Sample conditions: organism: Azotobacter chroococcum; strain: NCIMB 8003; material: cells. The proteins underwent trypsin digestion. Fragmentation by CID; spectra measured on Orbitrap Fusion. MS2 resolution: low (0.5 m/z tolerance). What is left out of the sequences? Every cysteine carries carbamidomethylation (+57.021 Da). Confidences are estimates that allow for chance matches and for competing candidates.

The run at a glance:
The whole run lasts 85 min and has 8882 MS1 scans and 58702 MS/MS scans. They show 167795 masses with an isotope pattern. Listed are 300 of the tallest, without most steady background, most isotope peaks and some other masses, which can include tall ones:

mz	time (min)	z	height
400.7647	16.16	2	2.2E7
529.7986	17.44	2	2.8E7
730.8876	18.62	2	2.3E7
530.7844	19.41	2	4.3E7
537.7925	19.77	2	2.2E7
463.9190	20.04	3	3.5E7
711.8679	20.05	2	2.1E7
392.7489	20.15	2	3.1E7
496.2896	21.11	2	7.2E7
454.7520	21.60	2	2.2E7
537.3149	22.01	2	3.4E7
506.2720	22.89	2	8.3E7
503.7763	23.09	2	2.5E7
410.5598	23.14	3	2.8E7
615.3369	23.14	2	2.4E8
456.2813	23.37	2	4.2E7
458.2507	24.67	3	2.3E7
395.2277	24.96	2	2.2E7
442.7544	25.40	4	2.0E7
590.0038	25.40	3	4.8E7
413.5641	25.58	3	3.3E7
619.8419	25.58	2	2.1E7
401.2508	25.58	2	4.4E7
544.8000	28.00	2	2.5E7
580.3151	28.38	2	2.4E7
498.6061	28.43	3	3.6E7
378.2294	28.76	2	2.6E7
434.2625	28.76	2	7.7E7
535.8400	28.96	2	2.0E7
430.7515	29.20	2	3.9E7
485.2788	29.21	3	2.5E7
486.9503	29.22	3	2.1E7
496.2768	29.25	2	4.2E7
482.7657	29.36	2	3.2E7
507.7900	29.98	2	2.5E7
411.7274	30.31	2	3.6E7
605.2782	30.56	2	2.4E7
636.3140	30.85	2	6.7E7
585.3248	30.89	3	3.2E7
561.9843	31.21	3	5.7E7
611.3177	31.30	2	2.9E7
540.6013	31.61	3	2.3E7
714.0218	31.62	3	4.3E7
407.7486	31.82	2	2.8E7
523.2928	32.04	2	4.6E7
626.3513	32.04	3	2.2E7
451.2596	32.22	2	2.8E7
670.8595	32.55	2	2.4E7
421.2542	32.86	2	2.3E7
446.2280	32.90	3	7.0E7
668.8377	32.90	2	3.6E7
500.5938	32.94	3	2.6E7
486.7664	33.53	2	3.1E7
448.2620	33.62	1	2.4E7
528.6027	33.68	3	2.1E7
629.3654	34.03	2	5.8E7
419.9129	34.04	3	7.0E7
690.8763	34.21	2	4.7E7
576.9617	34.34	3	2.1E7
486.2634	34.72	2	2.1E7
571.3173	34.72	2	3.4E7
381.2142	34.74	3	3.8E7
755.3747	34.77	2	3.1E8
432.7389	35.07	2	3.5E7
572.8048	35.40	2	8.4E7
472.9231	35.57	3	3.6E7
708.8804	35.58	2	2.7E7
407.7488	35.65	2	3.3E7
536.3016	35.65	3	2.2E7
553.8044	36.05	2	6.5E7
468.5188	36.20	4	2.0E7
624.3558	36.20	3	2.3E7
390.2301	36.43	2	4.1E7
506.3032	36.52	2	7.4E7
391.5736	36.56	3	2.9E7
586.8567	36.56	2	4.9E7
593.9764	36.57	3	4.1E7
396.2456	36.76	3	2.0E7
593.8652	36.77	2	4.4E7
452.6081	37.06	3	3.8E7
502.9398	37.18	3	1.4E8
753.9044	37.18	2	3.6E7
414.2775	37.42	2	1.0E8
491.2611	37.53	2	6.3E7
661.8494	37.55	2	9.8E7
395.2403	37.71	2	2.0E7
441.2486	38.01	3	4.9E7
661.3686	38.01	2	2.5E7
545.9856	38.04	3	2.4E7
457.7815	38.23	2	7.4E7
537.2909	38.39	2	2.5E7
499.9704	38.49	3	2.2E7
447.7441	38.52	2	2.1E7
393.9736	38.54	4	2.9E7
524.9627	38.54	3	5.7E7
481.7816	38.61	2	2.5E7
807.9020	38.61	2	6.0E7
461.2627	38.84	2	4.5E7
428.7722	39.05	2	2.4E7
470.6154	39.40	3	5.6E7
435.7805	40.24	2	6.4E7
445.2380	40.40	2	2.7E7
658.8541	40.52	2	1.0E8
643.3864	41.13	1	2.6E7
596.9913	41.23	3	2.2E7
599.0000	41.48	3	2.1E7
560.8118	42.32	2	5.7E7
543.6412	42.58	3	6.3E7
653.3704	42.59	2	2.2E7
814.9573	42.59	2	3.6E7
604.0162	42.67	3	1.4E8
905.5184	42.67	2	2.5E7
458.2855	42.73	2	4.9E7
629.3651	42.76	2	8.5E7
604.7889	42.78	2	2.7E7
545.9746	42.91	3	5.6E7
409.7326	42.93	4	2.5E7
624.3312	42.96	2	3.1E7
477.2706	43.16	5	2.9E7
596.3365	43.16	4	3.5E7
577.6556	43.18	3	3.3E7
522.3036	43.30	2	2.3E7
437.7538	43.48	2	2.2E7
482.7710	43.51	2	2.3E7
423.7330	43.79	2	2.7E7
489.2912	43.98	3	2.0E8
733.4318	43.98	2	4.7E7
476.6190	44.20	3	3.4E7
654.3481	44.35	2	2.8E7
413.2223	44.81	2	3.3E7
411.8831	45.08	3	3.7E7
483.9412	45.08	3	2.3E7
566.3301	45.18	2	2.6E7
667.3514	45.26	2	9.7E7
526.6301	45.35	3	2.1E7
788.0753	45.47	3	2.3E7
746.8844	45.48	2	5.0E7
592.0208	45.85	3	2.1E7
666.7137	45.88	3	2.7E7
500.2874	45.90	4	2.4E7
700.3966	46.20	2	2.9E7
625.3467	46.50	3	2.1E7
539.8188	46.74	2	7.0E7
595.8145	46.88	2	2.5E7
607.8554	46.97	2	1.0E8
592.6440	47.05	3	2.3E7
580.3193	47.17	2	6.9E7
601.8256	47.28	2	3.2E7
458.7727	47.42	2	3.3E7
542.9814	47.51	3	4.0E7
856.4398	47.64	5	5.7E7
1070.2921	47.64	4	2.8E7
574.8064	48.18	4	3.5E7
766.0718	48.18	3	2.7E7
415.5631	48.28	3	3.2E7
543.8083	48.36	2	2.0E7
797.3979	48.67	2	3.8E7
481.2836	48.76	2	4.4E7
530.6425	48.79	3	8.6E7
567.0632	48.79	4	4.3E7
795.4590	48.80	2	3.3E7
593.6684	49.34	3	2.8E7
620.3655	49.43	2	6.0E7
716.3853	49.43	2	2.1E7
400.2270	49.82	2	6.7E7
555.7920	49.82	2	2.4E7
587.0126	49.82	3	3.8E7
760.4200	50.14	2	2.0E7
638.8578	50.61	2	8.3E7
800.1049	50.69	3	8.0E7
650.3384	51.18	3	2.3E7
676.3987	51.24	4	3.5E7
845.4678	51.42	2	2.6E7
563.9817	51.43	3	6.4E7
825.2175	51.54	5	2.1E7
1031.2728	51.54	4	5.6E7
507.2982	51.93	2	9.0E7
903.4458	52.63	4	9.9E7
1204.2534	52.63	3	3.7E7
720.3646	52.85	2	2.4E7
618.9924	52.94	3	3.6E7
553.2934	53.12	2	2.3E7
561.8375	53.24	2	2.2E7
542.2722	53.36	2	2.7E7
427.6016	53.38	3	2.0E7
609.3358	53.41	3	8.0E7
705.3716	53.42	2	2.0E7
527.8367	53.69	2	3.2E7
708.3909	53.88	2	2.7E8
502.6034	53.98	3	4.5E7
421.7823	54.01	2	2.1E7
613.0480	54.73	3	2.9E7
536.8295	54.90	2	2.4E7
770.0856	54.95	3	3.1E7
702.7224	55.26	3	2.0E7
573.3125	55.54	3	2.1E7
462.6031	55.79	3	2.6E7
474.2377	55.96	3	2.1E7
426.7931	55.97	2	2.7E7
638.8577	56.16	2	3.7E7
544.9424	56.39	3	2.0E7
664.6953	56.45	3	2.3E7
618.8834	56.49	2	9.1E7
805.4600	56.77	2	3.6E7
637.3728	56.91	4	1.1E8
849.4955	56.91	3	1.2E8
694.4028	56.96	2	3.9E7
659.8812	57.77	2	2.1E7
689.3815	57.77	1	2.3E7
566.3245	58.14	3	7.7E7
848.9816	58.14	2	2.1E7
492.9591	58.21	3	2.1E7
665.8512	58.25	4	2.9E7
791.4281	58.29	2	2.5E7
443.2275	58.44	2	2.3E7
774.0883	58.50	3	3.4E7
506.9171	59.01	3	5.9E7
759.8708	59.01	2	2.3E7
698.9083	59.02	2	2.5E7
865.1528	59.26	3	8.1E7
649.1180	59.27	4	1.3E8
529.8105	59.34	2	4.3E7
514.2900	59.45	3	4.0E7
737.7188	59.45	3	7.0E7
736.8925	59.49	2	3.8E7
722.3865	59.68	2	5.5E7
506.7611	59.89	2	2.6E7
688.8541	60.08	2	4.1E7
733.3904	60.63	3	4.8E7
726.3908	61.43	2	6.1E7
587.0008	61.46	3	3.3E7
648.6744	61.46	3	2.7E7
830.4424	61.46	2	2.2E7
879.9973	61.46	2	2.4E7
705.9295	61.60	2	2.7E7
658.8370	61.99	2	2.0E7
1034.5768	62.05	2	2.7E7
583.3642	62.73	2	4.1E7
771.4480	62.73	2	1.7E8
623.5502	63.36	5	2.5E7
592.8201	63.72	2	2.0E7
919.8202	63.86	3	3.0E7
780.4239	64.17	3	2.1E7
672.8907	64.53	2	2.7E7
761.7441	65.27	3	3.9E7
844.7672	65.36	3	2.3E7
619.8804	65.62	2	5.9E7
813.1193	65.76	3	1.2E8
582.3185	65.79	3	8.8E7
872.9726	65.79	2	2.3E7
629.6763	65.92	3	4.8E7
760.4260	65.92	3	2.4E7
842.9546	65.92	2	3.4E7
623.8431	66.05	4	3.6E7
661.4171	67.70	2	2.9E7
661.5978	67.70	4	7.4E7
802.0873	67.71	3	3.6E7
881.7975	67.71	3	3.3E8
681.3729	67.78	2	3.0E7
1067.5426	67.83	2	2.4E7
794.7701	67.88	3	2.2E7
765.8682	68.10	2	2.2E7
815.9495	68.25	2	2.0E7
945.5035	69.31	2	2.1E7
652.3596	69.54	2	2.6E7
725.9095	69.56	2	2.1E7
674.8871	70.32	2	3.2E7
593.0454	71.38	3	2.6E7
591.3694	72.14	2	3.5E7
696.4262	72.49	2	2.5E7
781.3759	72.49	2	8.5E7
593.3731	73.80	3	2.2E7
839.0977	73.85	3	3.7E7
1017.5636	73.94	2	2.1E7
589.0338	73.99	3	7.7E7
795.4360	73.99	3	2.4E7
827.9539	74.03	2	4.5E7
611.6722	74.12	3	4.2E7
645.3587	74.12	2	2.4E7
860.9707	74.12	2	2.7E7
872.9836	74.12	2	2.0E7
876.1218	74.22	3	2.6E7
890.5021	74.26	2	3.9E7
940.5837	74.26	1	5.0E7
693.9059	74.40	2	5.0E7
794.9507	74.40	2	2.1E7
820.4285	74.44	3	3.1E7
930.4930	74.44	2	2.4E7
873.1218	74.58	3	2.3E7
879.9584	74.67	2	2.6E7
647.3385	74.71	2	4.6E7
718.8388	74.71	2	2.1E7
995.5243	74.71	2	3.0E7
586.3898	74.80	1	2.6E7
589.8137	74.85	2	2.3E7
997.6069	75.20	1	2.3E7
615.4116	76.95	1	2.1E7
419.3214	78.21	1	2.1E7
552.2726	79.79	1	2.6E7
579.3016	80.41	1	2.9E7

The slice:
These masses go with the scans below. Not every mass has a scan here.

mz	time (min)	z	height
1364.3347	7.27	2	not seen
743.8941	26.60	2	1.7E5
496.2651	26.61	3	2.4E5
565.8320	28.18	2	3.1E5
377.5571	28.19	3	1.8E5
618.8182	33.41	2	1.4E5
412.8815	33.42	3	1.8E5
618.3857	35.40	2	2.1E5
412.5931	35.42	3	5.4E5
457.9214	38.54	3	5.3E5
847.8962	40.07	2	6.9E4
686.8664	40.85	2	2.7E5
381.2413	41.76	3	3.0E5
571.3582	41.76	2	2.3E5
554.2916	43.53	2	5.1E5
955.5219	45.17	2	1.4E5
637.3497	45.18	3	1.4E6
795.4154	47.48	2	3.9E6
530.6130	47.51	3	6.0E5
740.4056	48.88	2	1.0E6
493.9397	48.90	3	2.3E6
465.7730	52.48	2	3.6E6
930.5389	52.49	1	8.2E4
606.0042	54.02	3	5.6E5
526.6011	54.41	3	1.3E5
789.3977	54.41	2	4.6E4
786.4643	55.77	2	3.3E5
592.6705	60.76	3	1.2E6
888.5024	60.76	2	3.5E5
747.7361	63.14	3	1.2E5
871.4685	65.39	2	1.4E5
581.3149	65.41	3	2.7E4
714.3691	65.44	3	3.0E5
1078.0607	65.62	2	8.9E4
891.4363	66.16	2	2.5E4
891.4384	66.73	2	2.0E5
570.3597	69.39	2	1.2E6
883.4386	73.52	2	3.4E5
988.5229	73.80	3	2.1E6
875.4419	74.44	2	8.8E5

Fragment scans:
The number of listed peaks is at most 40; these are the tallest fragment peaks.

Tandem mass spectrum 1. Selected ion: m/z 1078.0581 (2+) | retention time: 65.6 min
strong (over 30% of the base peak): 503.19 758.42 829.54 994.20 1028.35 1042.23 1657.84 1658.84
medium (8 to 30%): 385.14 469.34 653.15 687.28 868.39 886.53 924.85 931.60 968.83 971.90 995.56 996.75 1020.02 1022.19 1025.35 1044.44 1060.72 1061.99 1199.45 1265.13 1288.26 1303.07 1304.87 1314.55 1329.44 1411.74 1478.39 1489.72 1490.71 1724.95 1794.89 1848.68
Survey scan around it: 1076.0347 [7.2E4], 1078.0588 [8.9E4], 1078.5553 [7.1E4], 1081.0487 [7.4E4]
Proposed sequence: unassigned

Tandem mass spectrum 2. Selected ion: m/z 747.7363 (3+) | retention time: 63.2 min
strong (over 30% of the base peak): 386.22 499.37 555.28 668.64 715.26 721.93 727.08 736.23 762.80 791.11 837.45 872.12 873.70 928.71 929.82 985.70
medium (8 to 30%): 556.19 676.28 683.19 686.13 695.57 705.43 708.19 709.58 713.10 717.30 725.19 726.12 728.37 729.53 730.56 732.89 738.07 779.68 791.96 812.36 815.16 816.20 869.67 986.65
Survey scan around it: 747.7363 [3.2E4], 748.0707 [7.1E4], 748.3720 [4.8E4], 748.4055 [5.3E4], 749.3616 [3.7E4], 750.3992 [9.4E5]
Proposed sequence: RDELIAEQAFQQEALINPR (90%)
Fragment annotation: y(3) (386.22), y(4) (499.37), y(6) (683.19), y(12)++ (708.19), b(12)++ (715.26), y(7) (812.36), b(15)++ (872.12), b(16)++ (928.71), y(17)++ or b(17)++ (985.70)

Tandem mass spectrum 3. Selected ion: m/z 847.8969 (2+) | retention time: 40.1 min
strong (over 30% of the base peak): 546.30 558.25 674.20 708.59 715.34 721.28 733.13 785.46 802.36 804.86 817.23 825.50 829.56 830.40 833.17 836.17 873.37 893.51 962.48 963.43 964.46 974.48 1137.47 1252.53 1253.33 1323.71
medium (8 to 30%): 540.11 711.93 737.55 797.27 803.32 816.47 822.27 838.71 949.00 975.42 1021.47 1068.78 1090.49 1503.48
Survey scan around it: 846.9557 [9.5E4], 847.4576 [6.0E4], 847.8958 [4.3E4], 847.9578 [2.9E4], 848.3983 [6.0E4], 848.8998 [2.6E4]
Proposed sequence: DGAQADYTAQQEEIR (99%)
Fragment annotation: b(6)-H2O (540.11), y(4) (546.30), b(6) (558.25), y(5) (674.20), b(7) (721.28), y(6) (802.36), y(6) M+1 (803.32), b(8) (822.27), precursor-H2O++ (838.71), y(7) (873.37), y(8) (974.48), y(8) M+1 (975.42), b(10) (1021.47), y(9) (1137.47), y(10) (1252.53), y(11) (1323.71), b(14)-NH3 (1503.48)

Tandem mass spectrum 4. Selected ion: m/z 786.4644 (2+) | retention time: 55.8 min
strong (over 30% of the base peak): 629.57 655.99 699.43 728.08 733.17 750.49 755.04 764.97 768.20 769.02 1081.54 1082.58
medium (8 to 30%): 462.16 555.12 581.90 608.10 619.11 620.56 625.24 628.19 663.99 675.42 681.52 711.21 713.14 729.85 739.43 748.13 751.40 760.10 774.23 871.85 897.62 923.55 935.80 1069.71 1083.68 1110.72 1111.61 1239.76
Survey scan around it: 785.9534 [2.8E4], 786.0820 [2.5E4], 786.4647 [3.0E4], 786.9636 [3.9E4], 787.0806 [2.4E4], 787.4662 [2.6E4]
Proposed sequence: IKLSIKDVAAAEASGV (95%)
Fragment annotation: y(5) (462.16), b(12)++ (620.56), b(13)++ (655.99), y(8) (675.42), b(14)++ (699.43), b(15)++ (728.08), y(15)++ (729.85), y(9) (774.23), b(8) (897.62), b(11) (1110.72), b(12) (1239.76)

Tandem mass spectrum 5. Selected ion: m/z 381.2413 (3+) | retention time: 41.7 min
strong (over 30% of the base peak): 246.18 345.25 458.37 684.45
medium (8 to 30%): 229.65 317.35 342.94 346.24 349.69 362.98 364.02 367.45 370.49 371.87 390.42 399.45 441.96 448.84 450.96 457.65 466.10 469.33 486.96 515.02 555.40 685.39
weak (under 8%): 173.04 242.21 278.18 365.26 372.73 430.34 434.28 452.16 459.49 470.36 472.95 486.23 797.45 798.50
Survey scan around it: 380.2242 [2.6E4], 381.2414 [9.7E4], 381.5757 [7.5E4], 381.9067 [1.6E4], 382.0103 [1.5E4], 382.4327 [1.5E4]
Proposed sequence: IKLAEEIVAR (90%); IKLAEELVAR (10%)
Fragment annotation (top candidate): y(4)++ (229.65), b(2) (242.21), y(2) (246.18), b(5)++ (278.18), b(6)++ (342.94), y(3) (345.25), y(6)-H2O++ (349.69), b(7)-H2O++ (390.42), b(7)++ (399.45), y(8)-H2O++ (441.96), b(8)++ (448.84), y(8)++ (450.96), y(4) (458.37), y(4) M+1 (459.49), y(9)++ (515.02), b(5) (555.40), b(6) (684.45), b(6) M+1 (685.39), b(7) (797.45)

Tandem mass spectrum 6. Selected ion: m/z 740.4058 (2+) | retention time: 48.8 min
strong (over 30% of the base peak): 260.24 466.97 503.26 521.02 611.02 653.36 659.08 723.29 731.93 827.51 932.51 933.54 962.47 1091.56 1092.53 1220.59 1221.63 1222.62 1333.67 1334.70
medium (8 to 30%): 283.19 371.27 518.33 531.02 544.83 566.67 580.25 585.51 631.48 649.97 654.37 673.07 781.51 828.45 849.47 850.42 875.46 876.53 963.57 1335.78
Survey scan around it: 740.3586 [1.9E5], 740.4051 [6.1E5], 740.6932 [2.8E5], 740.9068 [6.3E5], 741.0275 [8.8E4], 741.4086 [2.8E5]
Proposed sequence: YFEGRPVIEELK (99%)
Fragment annotation: y(2) (260.24), a(2) (283.19), y(3)-H2O (371.27), y(4) (518.33), y(9)++ (521.02), y(10)++ (585.51), b(10)++ (611.02), y(5) (631.48), y(11)-H2O++ (649.97), b(5) (653.36), b(5) M+1 (654.37), y(11)++ (659.08), y(7) (827.51), y(7) M+1 (828.45), b(7) (849.47), b(8) (962.47), b(8) M+1 (963.57), b(9) (1091.56), b(10) (1220.59), b(11) (1333.67)

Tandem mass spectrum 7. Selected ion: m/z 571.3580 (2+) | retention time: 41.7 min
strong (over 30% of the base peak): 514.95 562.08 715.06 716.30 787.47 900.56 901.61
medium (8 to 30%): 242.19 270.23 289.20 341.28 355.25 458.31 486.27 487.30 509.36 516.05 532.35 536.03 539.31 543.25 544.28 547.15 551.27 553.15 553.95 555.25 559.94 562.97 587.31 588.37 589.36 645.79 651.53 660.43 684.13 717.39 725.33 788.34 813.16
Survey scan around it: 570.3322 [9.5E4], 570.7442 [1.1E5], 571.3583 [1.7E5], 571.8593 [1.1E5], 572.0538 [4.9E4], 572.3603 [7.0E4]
Same neutral mass as scan 5, at another charge and at about the same time. The peaks in common include that scan's b(2), b(5), y(4) and y(9)++.
Proposed sequence: IKLAEEIVAR (90%); IKLAEELVAR (10%)
Fragment annotation (top candidate): b(2) (242.19), b(3) (355.25), y(4) (458.31), y(9)++ (514.95), b(5) (555.25), precursor-H2O++ (562.08), y(5) (587.31), y(7) (787.47), y(7) M+1 (788.34), y(8) (900.56), y(8) M+1 (901.61)

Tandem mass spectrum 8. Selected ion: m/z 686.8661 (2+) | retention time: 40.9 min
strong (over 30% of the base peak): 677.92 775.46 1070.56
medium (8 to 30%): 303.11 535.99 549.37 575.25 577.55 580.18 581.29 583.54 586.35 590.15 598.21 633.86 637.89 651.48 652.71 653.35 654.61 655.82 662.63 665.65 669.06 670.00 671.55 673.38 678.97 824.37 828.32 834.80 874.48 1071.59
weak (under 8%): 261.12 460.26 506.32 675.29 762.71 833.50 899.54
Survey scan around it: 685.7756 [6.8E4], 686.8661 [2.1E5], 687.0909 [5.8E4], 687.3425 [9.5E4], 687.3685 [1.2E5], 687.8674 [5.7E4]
Proposed sequence: SNTPVVSIDAAGNK (99%)
Fragment annotation: y(2) (261.12), b(3) (303.11), y(5) (460.26), y(11)++ (535.99), y(6) (575.25), y(12)++ (586.35), b(6) (598.21), precursor-H2O++ (677.92), y(8) (775.46), y(9) (874.48), y(11) (1070.56), y(11) M+1 (1071.59)

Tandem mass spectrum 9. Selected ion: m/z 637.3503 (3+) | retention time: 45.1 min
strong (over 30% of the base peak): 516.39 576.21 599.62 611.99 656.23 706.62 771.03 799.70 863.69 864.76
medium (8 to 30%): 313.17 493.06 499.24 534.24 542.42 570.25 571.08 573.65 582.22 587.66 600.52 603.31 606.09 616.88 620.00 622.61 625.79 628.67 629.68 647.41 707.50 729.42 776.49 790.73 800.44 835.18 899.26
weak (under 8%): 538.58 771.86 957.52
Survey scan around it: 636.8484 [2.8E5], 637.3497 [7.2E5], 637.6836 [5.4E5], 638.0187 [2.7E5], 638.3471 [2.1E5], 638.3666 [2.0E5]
Proposed sequence: LAGAGETINVPSVGERPSR (99%)
Fragment annotation: b(4) (313.17), y(9)++ (493.06), b(6) (499.24), y(10)++ (542.42), y(17)+++ (576.21), b(7)-H2O (582.22), y(11)++ (599.62), y(12)++ (656.23), y(13)++ (706.62), y(14)++ (771.03), b(16)++ (776.49), y(15)++ (799.70), y(7) (800.44), y(16)++ (835.18), y(17)++ (863.69), y(18)++ (899.26)

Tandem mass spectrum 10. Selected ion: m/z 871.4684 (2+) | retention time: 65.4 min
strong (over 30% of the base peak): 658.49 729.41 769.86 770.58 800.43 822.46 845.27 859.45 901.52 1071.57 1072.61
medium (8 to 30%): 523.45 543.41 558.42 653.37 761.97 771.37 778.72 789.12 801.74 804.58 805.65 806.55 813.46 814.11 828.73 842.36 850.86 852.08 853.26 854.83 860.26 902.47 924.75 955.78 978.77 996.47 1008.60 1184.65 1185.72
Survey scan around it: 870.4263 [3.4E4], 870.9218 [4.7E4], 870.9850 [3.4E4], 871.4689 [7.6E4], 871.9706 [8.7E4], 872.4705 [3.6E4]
Proposed sequence: ENGASVLGLTAADSPLAR (90%)
Fragment annotation: y(5) (543.41), b(7)-H2O (653.37), y(6) (658.49), y(7) (729.41), y(8) (800.43), a(9) (813.46), y(9) (901.52), y(9) M+1 (902.47), b(11)-NH3 (996.47), y(11) (1071.57), y(11) M+1 (1072.61), y(12) (1184.65), y(12) M+1 (1185.72)

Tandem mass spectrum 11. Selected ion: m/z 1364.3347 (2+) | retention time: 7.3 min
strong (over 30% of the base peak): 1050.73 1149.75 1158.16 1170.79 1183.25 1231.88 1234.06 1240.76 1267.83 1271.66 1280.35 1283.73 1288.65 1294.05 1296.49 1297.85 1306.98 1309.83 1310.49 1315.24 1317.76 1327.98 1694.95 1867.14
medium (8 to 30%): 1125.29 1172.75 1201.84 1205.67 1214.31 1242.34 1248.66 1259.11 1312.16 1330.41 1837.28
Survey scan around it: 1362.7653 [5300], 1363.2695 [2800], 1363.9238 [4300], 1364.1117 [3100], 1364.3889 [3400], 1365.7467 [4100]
Proposed sequence: none found

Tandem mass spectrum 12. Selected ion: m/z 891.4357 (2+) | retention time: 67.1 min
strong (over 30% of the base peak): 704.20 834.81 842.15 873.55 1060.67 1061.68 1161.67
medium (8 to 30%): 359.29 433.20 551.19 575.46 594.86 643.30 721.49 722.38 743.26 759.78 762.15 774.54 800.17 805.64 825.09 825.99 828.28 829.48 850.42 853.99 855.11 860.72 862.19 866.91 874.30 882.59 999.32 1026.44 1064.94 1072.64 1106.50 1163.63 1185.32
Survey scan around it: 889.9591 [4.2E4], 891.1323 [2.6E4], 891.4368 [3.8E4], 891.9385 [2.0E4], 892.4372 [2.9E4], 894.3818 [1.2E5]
Proposed sequence: DTSM(ox)GLTPLEGLAM(ox)GTR (90%)
Fragment annotation: b(4)-H2O (433.20), y(5) (551.19), y(7) (721.49), b(7) (722.38), y(8) (850.42), precursor-H2O++ (882.59), y(10) (1060.67), y(10) M+1 (1061.68), y(11) (1161.67)

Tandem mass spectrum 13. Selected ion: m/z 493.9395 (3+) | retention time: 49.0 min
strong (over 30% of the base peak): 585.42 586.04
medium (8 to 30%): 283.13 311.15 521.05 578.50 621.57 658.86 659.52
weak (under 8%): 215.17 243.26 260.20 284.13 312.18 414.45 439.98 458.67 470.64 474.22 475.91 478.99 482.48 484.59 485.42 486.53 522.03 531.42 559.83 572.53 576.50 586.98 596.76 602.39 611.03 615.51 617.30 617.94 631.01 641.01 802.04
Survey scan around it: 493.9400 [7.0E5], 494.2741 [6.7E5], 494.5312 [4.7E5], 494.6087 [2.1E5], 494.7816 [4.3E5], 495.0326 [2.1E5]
The same neutral mass as scan 6, in a different charge state and at about the same time. The peaks in common include that scan's b(10)++, y(2), y(9)++ and y(10)++.
Proposed sequence: YFEGRPVIEELK (99%)
Fragment annotation: y(2) (260.20), a(2) (283.13), b(2) (311.15), b(3) (439.98), b(4)-H2O (478.99), y(9)++ (521.05), y(10)++ (585.42), b(10)++ (611.03)

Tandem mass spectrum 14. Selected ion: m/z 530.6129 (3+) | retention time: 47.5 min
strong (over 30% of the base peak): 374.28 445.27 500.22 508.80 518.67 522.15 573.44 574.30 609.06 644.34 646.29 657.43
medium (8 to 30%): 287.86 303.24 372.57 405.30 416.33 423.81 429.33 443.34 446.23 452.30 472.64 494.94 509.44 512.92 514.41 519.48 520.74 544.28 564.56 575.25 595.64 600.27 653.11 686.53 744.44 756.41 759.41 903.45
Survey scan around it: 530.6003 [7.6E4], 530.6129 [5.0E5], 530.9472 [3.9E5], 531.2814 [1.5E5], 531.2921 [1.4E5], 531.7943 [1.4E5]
Proposed sequence: AFQNGQLSGLEAAQR (99%)
Fragment annotation: y(5)++ (287.86), y(2) (303.24), y(3) (374.28), y(8)++ (416.33), b(8)++ (423.81), b(9)-H2O++ or b(4)-H2O (443.34), y(4) (445.27), y(4) M+1 (446.23), b(9)++ (452.30), b(10)++ (508.80), b(11)++ (573.44), y(5) (574.30), y(5) M+1 (575.25), b(12)++ (609.06), b(13)++ (644.34), b(6) (646.29), y(13)++ (686.53), y(7) (744.44), b(7) (759.41), b(9) (903.45)

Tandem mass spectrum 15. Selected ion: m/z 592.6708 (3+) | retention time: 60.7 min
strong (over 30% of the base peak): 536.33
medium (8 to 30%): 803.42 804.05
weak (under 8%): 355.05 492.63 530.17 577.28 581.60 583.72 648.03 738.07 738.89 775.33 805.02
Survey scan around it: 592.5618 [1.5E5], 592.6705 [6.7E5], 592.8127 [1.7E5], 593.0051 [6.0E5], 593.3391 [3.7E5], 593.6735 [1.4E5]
Proposed sequence: GIPTLMLFKGGNVEATK (90%)
Fragment annotation: y(15)+++ (536.33), y(8) (775.33), y(15)++ (803.42)

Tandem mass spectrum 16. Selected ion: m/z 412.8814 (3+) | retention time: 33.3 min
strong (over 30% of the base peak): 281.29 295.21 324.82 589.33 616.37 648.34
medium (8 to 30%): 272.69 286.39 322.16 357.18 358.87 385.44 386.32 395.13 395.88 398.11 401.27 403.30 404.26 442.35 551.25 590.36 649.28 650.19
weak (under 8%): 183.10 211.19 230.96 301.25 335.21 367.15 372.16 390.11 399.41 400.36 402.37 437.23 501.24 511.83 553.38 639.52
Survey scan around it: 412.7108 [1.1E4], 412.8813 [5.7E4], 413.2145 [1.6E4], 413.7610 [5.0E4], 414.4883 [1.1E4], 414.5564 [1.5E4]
Proposed sequence: AKGNAFPNDFR (99%)
Fragment annotation: b(2)-NH3 (183.10), b(6)-H2O++ (286.39), b(6)++ (295.21), y(2) (322.16), y(5)++ (324.82), y(6)++ (398.11), y(3) (437.23), b(5) (442.35), y(4) (551.25), b(6) (589.33), b(6) M+1 (590.36), y(5) (648.34), y(5) M+1 (649.28)

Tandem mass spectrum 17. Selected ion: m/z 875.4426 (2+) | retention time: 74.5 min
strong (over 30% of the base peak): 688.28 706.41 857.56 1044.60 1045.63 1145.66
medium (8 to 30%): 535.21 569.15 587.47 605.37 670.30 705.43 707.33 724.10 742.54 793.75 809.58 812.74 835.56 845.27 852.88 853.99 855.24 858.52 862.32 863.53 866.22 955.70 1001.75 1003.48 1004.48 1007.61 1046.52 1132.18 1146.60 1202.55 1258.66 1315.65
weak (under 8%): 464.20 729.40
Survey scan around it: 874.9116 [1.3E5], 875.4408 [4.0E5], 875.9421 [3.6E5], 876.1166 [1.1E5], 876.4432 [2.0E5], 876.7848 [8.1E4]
Proposed sequence: DTSMGLTPLEGLAMGTR (99%)
Fragment annotation: y(5) (535.21), b(6)-H2O (587.47), b(6) (605.37), b(7)-H2O (688.28), y(7) (705.43), b(7) (706.41), b(7) M+1 (707.33), y(14)++ (724.10), y(10) (1044.60), y(11) (1145.66), y(11) M+1 (1146.60), y(12) (1258.66), y(13) (1315.65)

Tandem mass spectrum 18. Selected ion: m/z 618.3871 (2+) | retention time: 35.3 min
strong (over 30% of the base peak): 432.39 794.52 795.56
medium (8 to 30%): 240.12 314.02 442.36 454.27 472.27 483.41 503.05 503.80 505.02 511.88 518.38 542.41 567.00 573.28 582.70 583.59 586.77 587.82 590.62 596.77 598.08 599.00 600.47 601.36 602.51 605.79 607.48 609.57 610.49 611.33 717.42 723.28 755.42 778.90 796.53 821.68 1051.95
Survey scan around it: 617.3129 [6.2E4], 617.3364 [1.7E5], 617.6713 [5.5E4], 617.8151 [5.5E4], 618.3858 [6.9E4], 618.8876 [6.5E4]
Proposed sequence: LAEKPALLQPR (90%)
Fragment annotation: y(5)++ or b(3) (314.02), b(4) (442.36), precursor-H2O++ (609.57), b(6) (610.49), y(7) (794.52), y(7) M+1 (795.56)

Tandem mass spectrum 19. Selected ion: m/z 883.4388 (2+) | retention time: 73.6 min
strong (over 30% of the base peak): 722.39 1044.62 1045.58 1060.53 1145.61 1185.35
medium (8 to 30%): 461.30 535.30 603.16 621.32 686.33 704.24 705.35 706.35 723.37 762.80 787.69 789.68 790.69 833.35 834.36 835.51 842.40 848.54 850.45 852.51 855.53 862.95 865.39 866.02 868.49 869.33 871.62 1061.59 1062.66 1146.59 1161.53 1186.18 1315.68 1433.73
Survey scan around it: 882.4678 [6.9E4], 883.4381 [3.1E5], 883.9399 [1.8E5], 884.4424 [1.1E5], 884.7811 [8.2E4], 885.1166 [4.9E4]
Relative to scan 12, this peptide measures about 15.99 Da lighter. Recurring here: that scan's b(7). Shifted by that mass: that scan's y(5) to 535.30, y(7) to 705.35, y(8) to 834.36, y(10) to 1044.62, y(11) to 1145.61.
Proposed sequence: DTSM(ox)GLTPLEGLAMGTR (90%)
Fragment annotation: y(5) (535.30), b(6) (621.32), y(7) (705.35), b(7) (722.39), b(7) M+1 (723.37), y(8) (834.36), y(8) M+1 (835.51), y(10) (1044.62), y(10) M+1 (1045.58), b(10) (1061.59), b(10) M+1 (1062.66), y(11) (1145.61), y(11) M+1 (1146.59), y(13) (1315.68), b(14) (1433.73)

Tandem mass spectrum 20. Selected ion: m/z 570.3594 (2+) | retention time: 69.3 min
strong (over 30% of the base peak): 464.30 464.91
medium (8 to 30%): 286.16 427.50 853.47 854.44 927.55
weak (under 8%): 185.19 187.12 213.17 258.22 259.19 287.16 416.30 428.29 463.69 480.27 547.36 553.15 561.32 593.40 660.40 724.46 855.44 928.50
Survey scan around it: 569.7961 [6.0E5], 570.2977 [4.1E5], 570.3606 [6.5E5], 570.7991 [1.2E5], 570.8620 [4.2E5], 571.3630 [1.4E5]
Proposed sequence: IVPGLLMGALR (90%)
Fragment annotation: a(2) (185.19), b(2) (213.17), y(4) (416.30), y(9)++ (464.30), y(5) (547.36), b(6) (593.40), b(7) (724.46), y(9) (927.55), y(9) M+1 (928.50)

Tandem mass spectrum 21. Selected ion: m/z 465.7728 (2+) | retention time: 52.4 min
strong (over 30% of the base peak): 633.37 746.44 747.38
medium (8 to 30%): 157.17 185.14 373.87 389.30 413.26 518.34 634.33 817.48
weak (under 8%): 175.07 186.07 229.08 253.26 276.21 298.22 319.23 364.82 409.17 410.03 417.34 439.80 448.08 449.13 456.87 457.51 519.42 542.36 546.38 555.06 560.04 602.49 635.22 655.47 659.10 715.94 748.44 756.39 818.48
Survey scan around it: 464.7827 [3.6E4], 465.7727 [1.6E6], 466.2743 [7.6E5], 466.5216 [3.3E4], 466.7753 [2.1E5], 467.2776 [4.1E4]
Proposed sequence: LALDELTR (98%)
Fragment annotation: a(2) or y(1)-H2O (157.17), y(1) (175.07), b(2) (185.14), y(2) (276.21), b(3) (298.22), y(6)++ (373.87), y(3) (389.30), y(7)++ (409.17), b(4) (413.26), precursor-H2O++ (456.87), y(4) (518.34), y(4) M+1 (519.42), b(5) (542.36), y(5) (633.37), y(5) M+1 (634.33), b(6) (655.47), y(6) (746.44), y(6) M+1 (747.38), y(7) (817.48), y(7) M+1 (818.48)

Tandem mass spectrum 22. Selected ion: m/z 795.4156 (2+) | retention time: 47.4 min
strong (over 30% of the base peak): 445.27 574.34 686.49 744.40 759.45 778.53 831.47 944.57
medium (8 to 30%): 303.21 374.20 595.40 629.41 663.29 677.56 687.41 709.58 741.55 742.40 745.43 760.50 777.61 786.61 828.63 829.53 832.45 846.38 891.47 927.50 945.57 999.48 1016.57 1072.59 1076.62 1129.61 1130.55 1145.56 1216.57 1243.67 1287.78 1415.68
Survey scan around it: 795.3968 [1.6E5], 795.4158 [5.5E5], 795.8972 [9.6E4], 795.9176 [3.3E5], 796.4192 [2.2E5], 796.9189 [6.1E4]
Same neutral mass as scan 14, in a different charge state and at about the same time. The peaks in common include scan 14's b(7), y(2), y(3), y(4), y(5), y(7) and y(13)++.
Proposed sequence: AFQNGQLSGLEAAQR (99%)
Fragment annotation: y(2) (303.21), y(3) (374.20), y(4) (445.27), y(5) (574.34), b(6)-NH3 (629.41), y(13)-H2O++ (677.56), y(13)++ (686.49), y(6) (687.41), b(7)-NH3 (742.40), y(7) (744.40), y(7) M+1 (745.43), b(7) (759.45), b(7) M+1 (760.50), precursor-H2O++ (786.61), y(8) (831.47), y(8) M+1 (832.45), b(8) (846.38), y(9)-NH3 (927.50), y(9) (944.57), y(9) M+1 (945.57), b(10)-NH3 (999.48), b(10) (1016.57), y(10) (1072.59), y(11) (1129.61), y(11) M+1 (1130.55), b(11) (1145.56), b(12) (1216.57), y(12) (1243.67), b(13) (1287.78), b(14) (1415.68)

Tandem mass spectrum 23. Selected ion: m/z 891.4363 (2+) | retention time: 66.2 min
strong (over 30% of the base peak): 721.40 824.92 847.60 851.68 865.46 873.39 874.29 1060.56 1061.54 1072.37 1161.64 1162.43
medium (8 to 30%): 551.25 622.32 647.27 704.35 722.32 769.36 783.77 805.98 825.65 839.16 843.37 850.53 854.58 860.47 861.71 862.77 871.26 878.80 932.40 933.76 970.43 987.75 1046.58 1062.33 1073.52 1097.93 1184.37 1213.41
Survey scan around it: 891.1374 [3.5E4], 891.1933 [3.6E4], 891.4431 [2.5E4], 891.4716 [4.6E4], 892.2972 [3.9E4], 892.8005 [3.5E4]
The same precursor as scan 12. Recurring here: that scan's b(7), y(5), y(7), y(8), y(10) and y(11).
Proposed sequence: DTSM(ox)GLTPLEGLAM(ox)GTR (90%)
Fragment annotation: y(5) (551.25), b(7)-H2O or y(7)-NH3 (704.35), y(7) (721.40), b(7) (722.32), y(8) (850.53), b(9) (932.40), y(10) (1060.56), y(11) (1161.64)

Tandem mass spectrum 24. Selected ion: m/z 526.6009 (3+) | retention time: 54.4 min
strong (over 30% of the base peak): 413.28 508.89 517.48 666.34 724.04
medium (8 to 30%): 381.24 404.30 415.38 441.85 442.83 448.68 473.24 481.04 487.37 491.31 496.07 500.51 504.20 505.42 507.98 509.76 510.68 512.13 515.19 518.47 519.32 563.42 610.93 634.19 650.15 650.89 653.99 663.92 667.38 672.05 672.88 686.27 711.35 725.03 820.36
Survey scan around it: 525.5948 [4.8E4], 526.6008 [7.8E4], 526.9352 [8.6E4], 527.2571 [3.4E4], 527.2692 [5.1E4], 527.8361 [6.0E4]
Proposed sequence: MFKVNEYFDGTVK (99%)
Fragment annotation: y(4) (404.30), y(7)++ (415.38), y(6) (666.34), y(6) M+1 (667.38), y(12)++ (724.04)

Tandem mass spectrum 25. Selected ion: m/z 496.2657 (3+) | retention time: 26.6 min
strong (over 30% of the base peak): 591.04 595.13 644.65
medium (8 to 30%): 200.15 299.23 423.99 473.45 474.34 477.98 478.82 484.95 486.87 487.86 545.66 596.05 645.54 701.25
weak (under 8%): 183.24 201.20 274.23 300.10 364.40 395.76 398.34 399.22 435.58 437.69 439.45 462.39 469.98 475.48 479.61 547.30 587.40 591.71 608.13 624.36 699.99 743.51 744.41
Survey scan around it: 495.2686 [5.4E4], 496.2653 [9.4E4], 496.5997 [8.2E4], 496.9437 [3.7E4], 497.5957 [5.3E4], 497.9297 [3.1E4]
Proposed sequence: AQVVGADERETGVR (85%); anything else (15%)
Fragment annotation: b(2) (200.15), y(2) (274.23), b(3) (299.23), b(4) (398.34), y(7)++ (423.99), y(10)++ (545.66), y(11)++ (595.13), y(12)++ (644.65)

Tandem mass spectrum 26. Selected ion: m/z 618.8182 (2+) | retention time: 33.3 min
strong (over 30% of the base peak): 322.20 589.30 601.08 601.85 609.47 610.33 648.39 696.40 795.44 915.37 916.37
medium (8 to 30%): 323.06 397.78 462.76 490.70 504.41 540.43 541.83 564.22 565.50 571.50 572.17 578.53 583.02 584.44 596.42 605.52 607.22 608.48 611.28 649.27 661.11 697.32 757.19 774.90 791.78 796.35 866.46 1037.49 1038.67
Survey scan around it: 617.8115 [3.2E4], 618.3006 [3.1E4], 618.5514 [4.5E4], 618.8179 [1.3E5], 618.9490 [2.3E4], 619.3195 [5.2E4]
Same neutral mass as scan 16, at another charge and at about the same time. The peaks in common include scan 16's b(6), y(2) and y(5).
Proposed sequence: AKGNAFPNDFR (99%)
Fragment annotation: y(2) (322.20), y(8)++ (490.70), b(6) (589.30), precursor-H2O++ (609.47), y(5) (648.39), y(5) M+1 (649.27), y(6) (795.44), y(6) M+1 (796.35), y(7) (866.46), b(9) (915.37), b(9) M+1 (916.37), y(9) (1037.49), y(9) M+1 (1038.67)

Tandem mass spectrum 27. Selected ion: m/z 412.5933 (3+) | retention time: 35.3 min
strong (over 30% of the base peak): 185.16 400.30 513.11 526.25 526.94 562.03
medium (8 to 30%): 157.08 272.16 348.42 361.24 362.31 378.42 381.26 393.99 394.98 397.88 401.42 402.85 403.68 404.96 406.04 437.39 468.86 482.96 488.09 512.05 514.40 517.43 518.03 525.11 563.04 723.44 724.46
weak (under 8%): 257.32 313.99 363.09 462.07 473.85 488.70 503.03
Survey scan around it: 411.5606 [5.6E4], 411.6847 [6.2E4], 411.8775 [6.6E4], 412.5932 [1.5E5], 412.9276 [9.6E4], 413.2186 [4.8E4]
Proposed sequence: LAEKPALLQPR (99%)
Fragment annotation: y(1)-H2O or a(2) (157.08), b(2) (185.16), y(4)++ (257.32), y(2) (272.16), b(7)++ (362.31), y(7)++ (397.88), y(3) (400.30), y(3) M+1 (401.42), y(8)++ (462.07), b(9)-H2O++ (473.85), b(9)++ (482.96), y(9)-H2O++ (517.43), y(9)++ (526.25), y(10)++ (562.03), b(7) (723.44), b(7) M+1 (724.46)

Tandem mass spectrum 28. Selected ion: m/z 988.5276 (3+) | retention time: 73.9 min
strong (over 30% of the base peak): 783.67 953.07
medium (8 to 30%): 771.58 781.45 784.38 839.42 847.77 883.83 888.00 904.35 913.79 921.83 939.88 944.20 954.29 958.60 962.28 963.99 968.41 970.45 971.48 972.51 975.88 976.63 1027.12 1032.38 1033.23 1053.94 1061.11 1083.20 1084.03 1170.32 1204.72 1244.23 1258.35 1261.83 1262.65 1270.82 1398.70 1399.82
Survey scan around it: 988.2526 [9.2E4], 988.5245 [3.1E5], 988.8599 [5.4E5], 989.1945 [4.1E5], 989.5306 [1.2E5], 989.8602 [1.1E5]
Proposed sequence: LGASLDELTAGELQPGYNRVVSGSLFGGR (90%)
Fragment annotation: b(8)-H2O (781.45), y(15)++ (783.67), y(16)++ (847.77), y(17)++ (904.35), y(18)++ (968.41), b(10) (971.48), b(10) M+1 (972.51), y(21)++ (1083.20), y(24)++ (1261.83), b(13) (1270.82), b(14) (1398.70), b(14) M+1 (1399.82)

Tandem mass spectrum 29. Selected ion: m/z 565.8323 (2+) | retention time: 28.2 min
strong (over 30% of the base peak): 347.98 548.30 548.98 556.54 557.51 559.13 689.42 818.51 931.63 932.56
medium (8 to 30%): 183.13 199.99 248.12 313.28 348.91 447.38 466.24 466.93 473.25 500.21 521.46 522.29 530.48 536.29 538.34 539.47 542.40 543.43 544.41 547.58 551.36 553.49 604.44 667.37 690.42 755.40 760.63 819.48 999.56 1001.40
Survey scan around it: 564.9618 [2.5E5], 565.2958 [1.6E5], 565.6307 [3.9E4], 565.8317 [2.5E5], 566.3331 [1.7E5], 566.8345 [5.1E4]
Proposed sequence: AQLEEIAKTK (99%)
Fragment annotation: b(2)-NH3 (183.13), b(2) (199.99), y(2) (248.12), b(3) (313.28), y(4) (447.38), y(8)++ (466.24), y(9)++ (530.48), y(5)-H2O (542.40), y(5)-NH3 or a(5) (543.43), precursor-H2O++ (556.54), b(6)-NH3 (667.37), y(6) (689.42), y(6) M+1 (690.42), b(7) (755.40), y(7) (818.51), y(7) M+1 (819.48), y(8) (931.63), y(8) M+1 (932.56)

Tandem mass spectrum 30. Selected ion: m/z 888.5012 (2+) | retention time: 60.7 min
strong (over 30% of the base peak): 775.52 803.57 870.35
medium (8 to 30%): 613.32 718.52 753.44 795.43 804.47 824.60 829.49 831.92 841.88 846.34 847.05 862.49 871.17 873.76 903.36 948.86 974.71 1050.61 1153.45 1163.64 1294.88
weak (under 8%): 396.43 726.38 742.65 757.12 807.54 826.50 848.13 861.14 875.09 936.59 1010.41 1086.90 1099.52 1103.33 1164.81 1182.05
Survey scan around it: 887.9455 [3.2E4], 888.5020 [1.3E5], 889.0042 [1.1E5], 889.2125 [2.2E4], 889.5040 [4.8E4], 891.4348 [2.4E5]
Proposed sequence: GIPTLMLFKGGNVEATK (90%)
Fragment annotation: b(6) (613.32), y(7) (718.52), b(7) (726.38), y(8) (775.52), y(15)++ (803.57), b(8) (873.76), y(9) (903.36), y(10) (1050.61), y(11) (1163.64), y(11) M+1 (1164.81), y(12) (1294.88)

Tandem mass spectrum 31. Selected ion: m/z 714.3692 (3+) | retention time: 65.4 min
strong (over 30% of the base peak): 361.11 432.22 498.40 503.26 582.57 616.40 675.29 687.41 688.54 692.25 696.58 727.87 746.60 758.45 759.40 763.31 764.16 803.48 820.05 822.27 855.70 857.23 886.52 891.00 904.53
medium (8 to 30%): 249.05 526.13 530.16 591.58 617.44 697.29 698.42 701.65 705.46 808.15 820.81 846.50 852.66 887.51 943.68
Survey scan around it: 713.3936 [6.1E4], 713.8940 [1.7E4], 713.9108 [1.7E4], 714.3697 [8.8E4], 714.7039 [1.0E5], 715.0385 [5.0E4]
Proposed sequence: VIGVEPADSNCLQAALAAGER (90%)
Fragment annotation: y(3) (361.11), y(4) (432.22), b(5) (498.40), y(5) (503.26), y(6) (616.40), y(6) M+1 (617.44), y(7) (687.41), b(13)++ (692.25), b(14)++ (727.87), y(8) (758.45), b(15)++ (763.31), b(16)++ (820.05), y(16)++ (822.27), b(17)-H2O++ (846.50), b(17)++ (855.70), y(9) (886.52), y(9) M+1 (887.51), b(18)++ (891.00)

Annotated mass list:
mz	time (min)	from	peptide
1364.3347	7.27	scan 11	unlabelled
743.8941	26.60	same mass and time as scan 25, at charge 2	AQVVGADERETGVR
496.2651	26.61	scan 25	AQVVGADERETGVR
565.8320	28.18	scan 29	AQLEEIAKTK
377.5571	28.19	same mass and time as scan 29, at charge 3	AQLEEIAKTK
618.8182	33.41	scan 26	AKGNAFPNDFR
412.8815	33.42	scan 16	AKGNAFPNDFR
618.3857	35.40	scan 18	LAEKPALLQPR
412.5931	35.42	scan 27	LAEKPALLQPR
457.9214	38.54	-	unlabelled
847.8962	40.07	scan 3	DGAQADYTAQQEEIR
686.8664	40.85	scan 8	SNTPVVSIDAAGNK
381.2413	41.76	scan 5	IKLAEEIVAR
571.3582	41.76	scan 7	IKLAEEIVAR
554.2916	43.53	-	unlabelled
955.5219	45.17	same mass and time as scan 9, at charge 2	LAGAGETINVPSVGERPSR
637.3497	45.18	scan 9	LAGAGETINVPSVGERPSR
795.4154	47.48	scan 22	AFQNGQLSGLEAAQR
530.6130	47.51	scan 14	AFQNGQLSGLEAAQR
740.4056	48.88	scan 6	YFEGRPVIEELK
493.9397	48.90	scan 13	YFEGRPVIEELK
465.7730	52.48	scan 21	LALDELTR
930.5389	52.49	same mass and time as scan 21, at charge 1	LALDELTR
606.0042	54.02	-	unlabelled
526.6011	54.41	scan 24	MFKVNEYFDGTVK
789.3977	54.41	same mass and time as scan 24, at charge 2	MFKVNEYFDGTVK
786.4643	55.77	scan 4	IKLSIKDVAAAEASGV
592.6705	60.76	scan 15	GIPTLMLFKGGNVEATK
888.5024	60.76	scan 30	GIPTLMLFKGGNVEATK
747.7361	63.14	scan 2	RDELIAEQAFQQEALINPR
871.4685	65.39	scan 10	ENGASVLGLTAADSPLAR
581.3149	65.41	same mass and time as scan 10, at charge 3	ENGASVLGLTAADSPLAR
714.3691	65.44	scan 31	VIGVEPADSNCLQAALAAGER
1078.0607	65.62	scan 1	unlabelled
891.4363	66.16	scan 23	DTSM(ox)GLTPLEGLAM(ox)GTR
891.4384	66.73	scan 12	DTSM(ox)GLTPLEGLAM(ox)GTR
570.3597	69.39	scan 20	IVPGLLMGALR
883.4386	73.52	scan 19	DTSM(ox)GLTPLEGLAMGTR
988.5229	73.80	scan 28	LGASLDELTAGELQPGYNRVVSGSLFGGR
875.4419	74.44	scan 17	DTSMGLTPLEGLAMGTR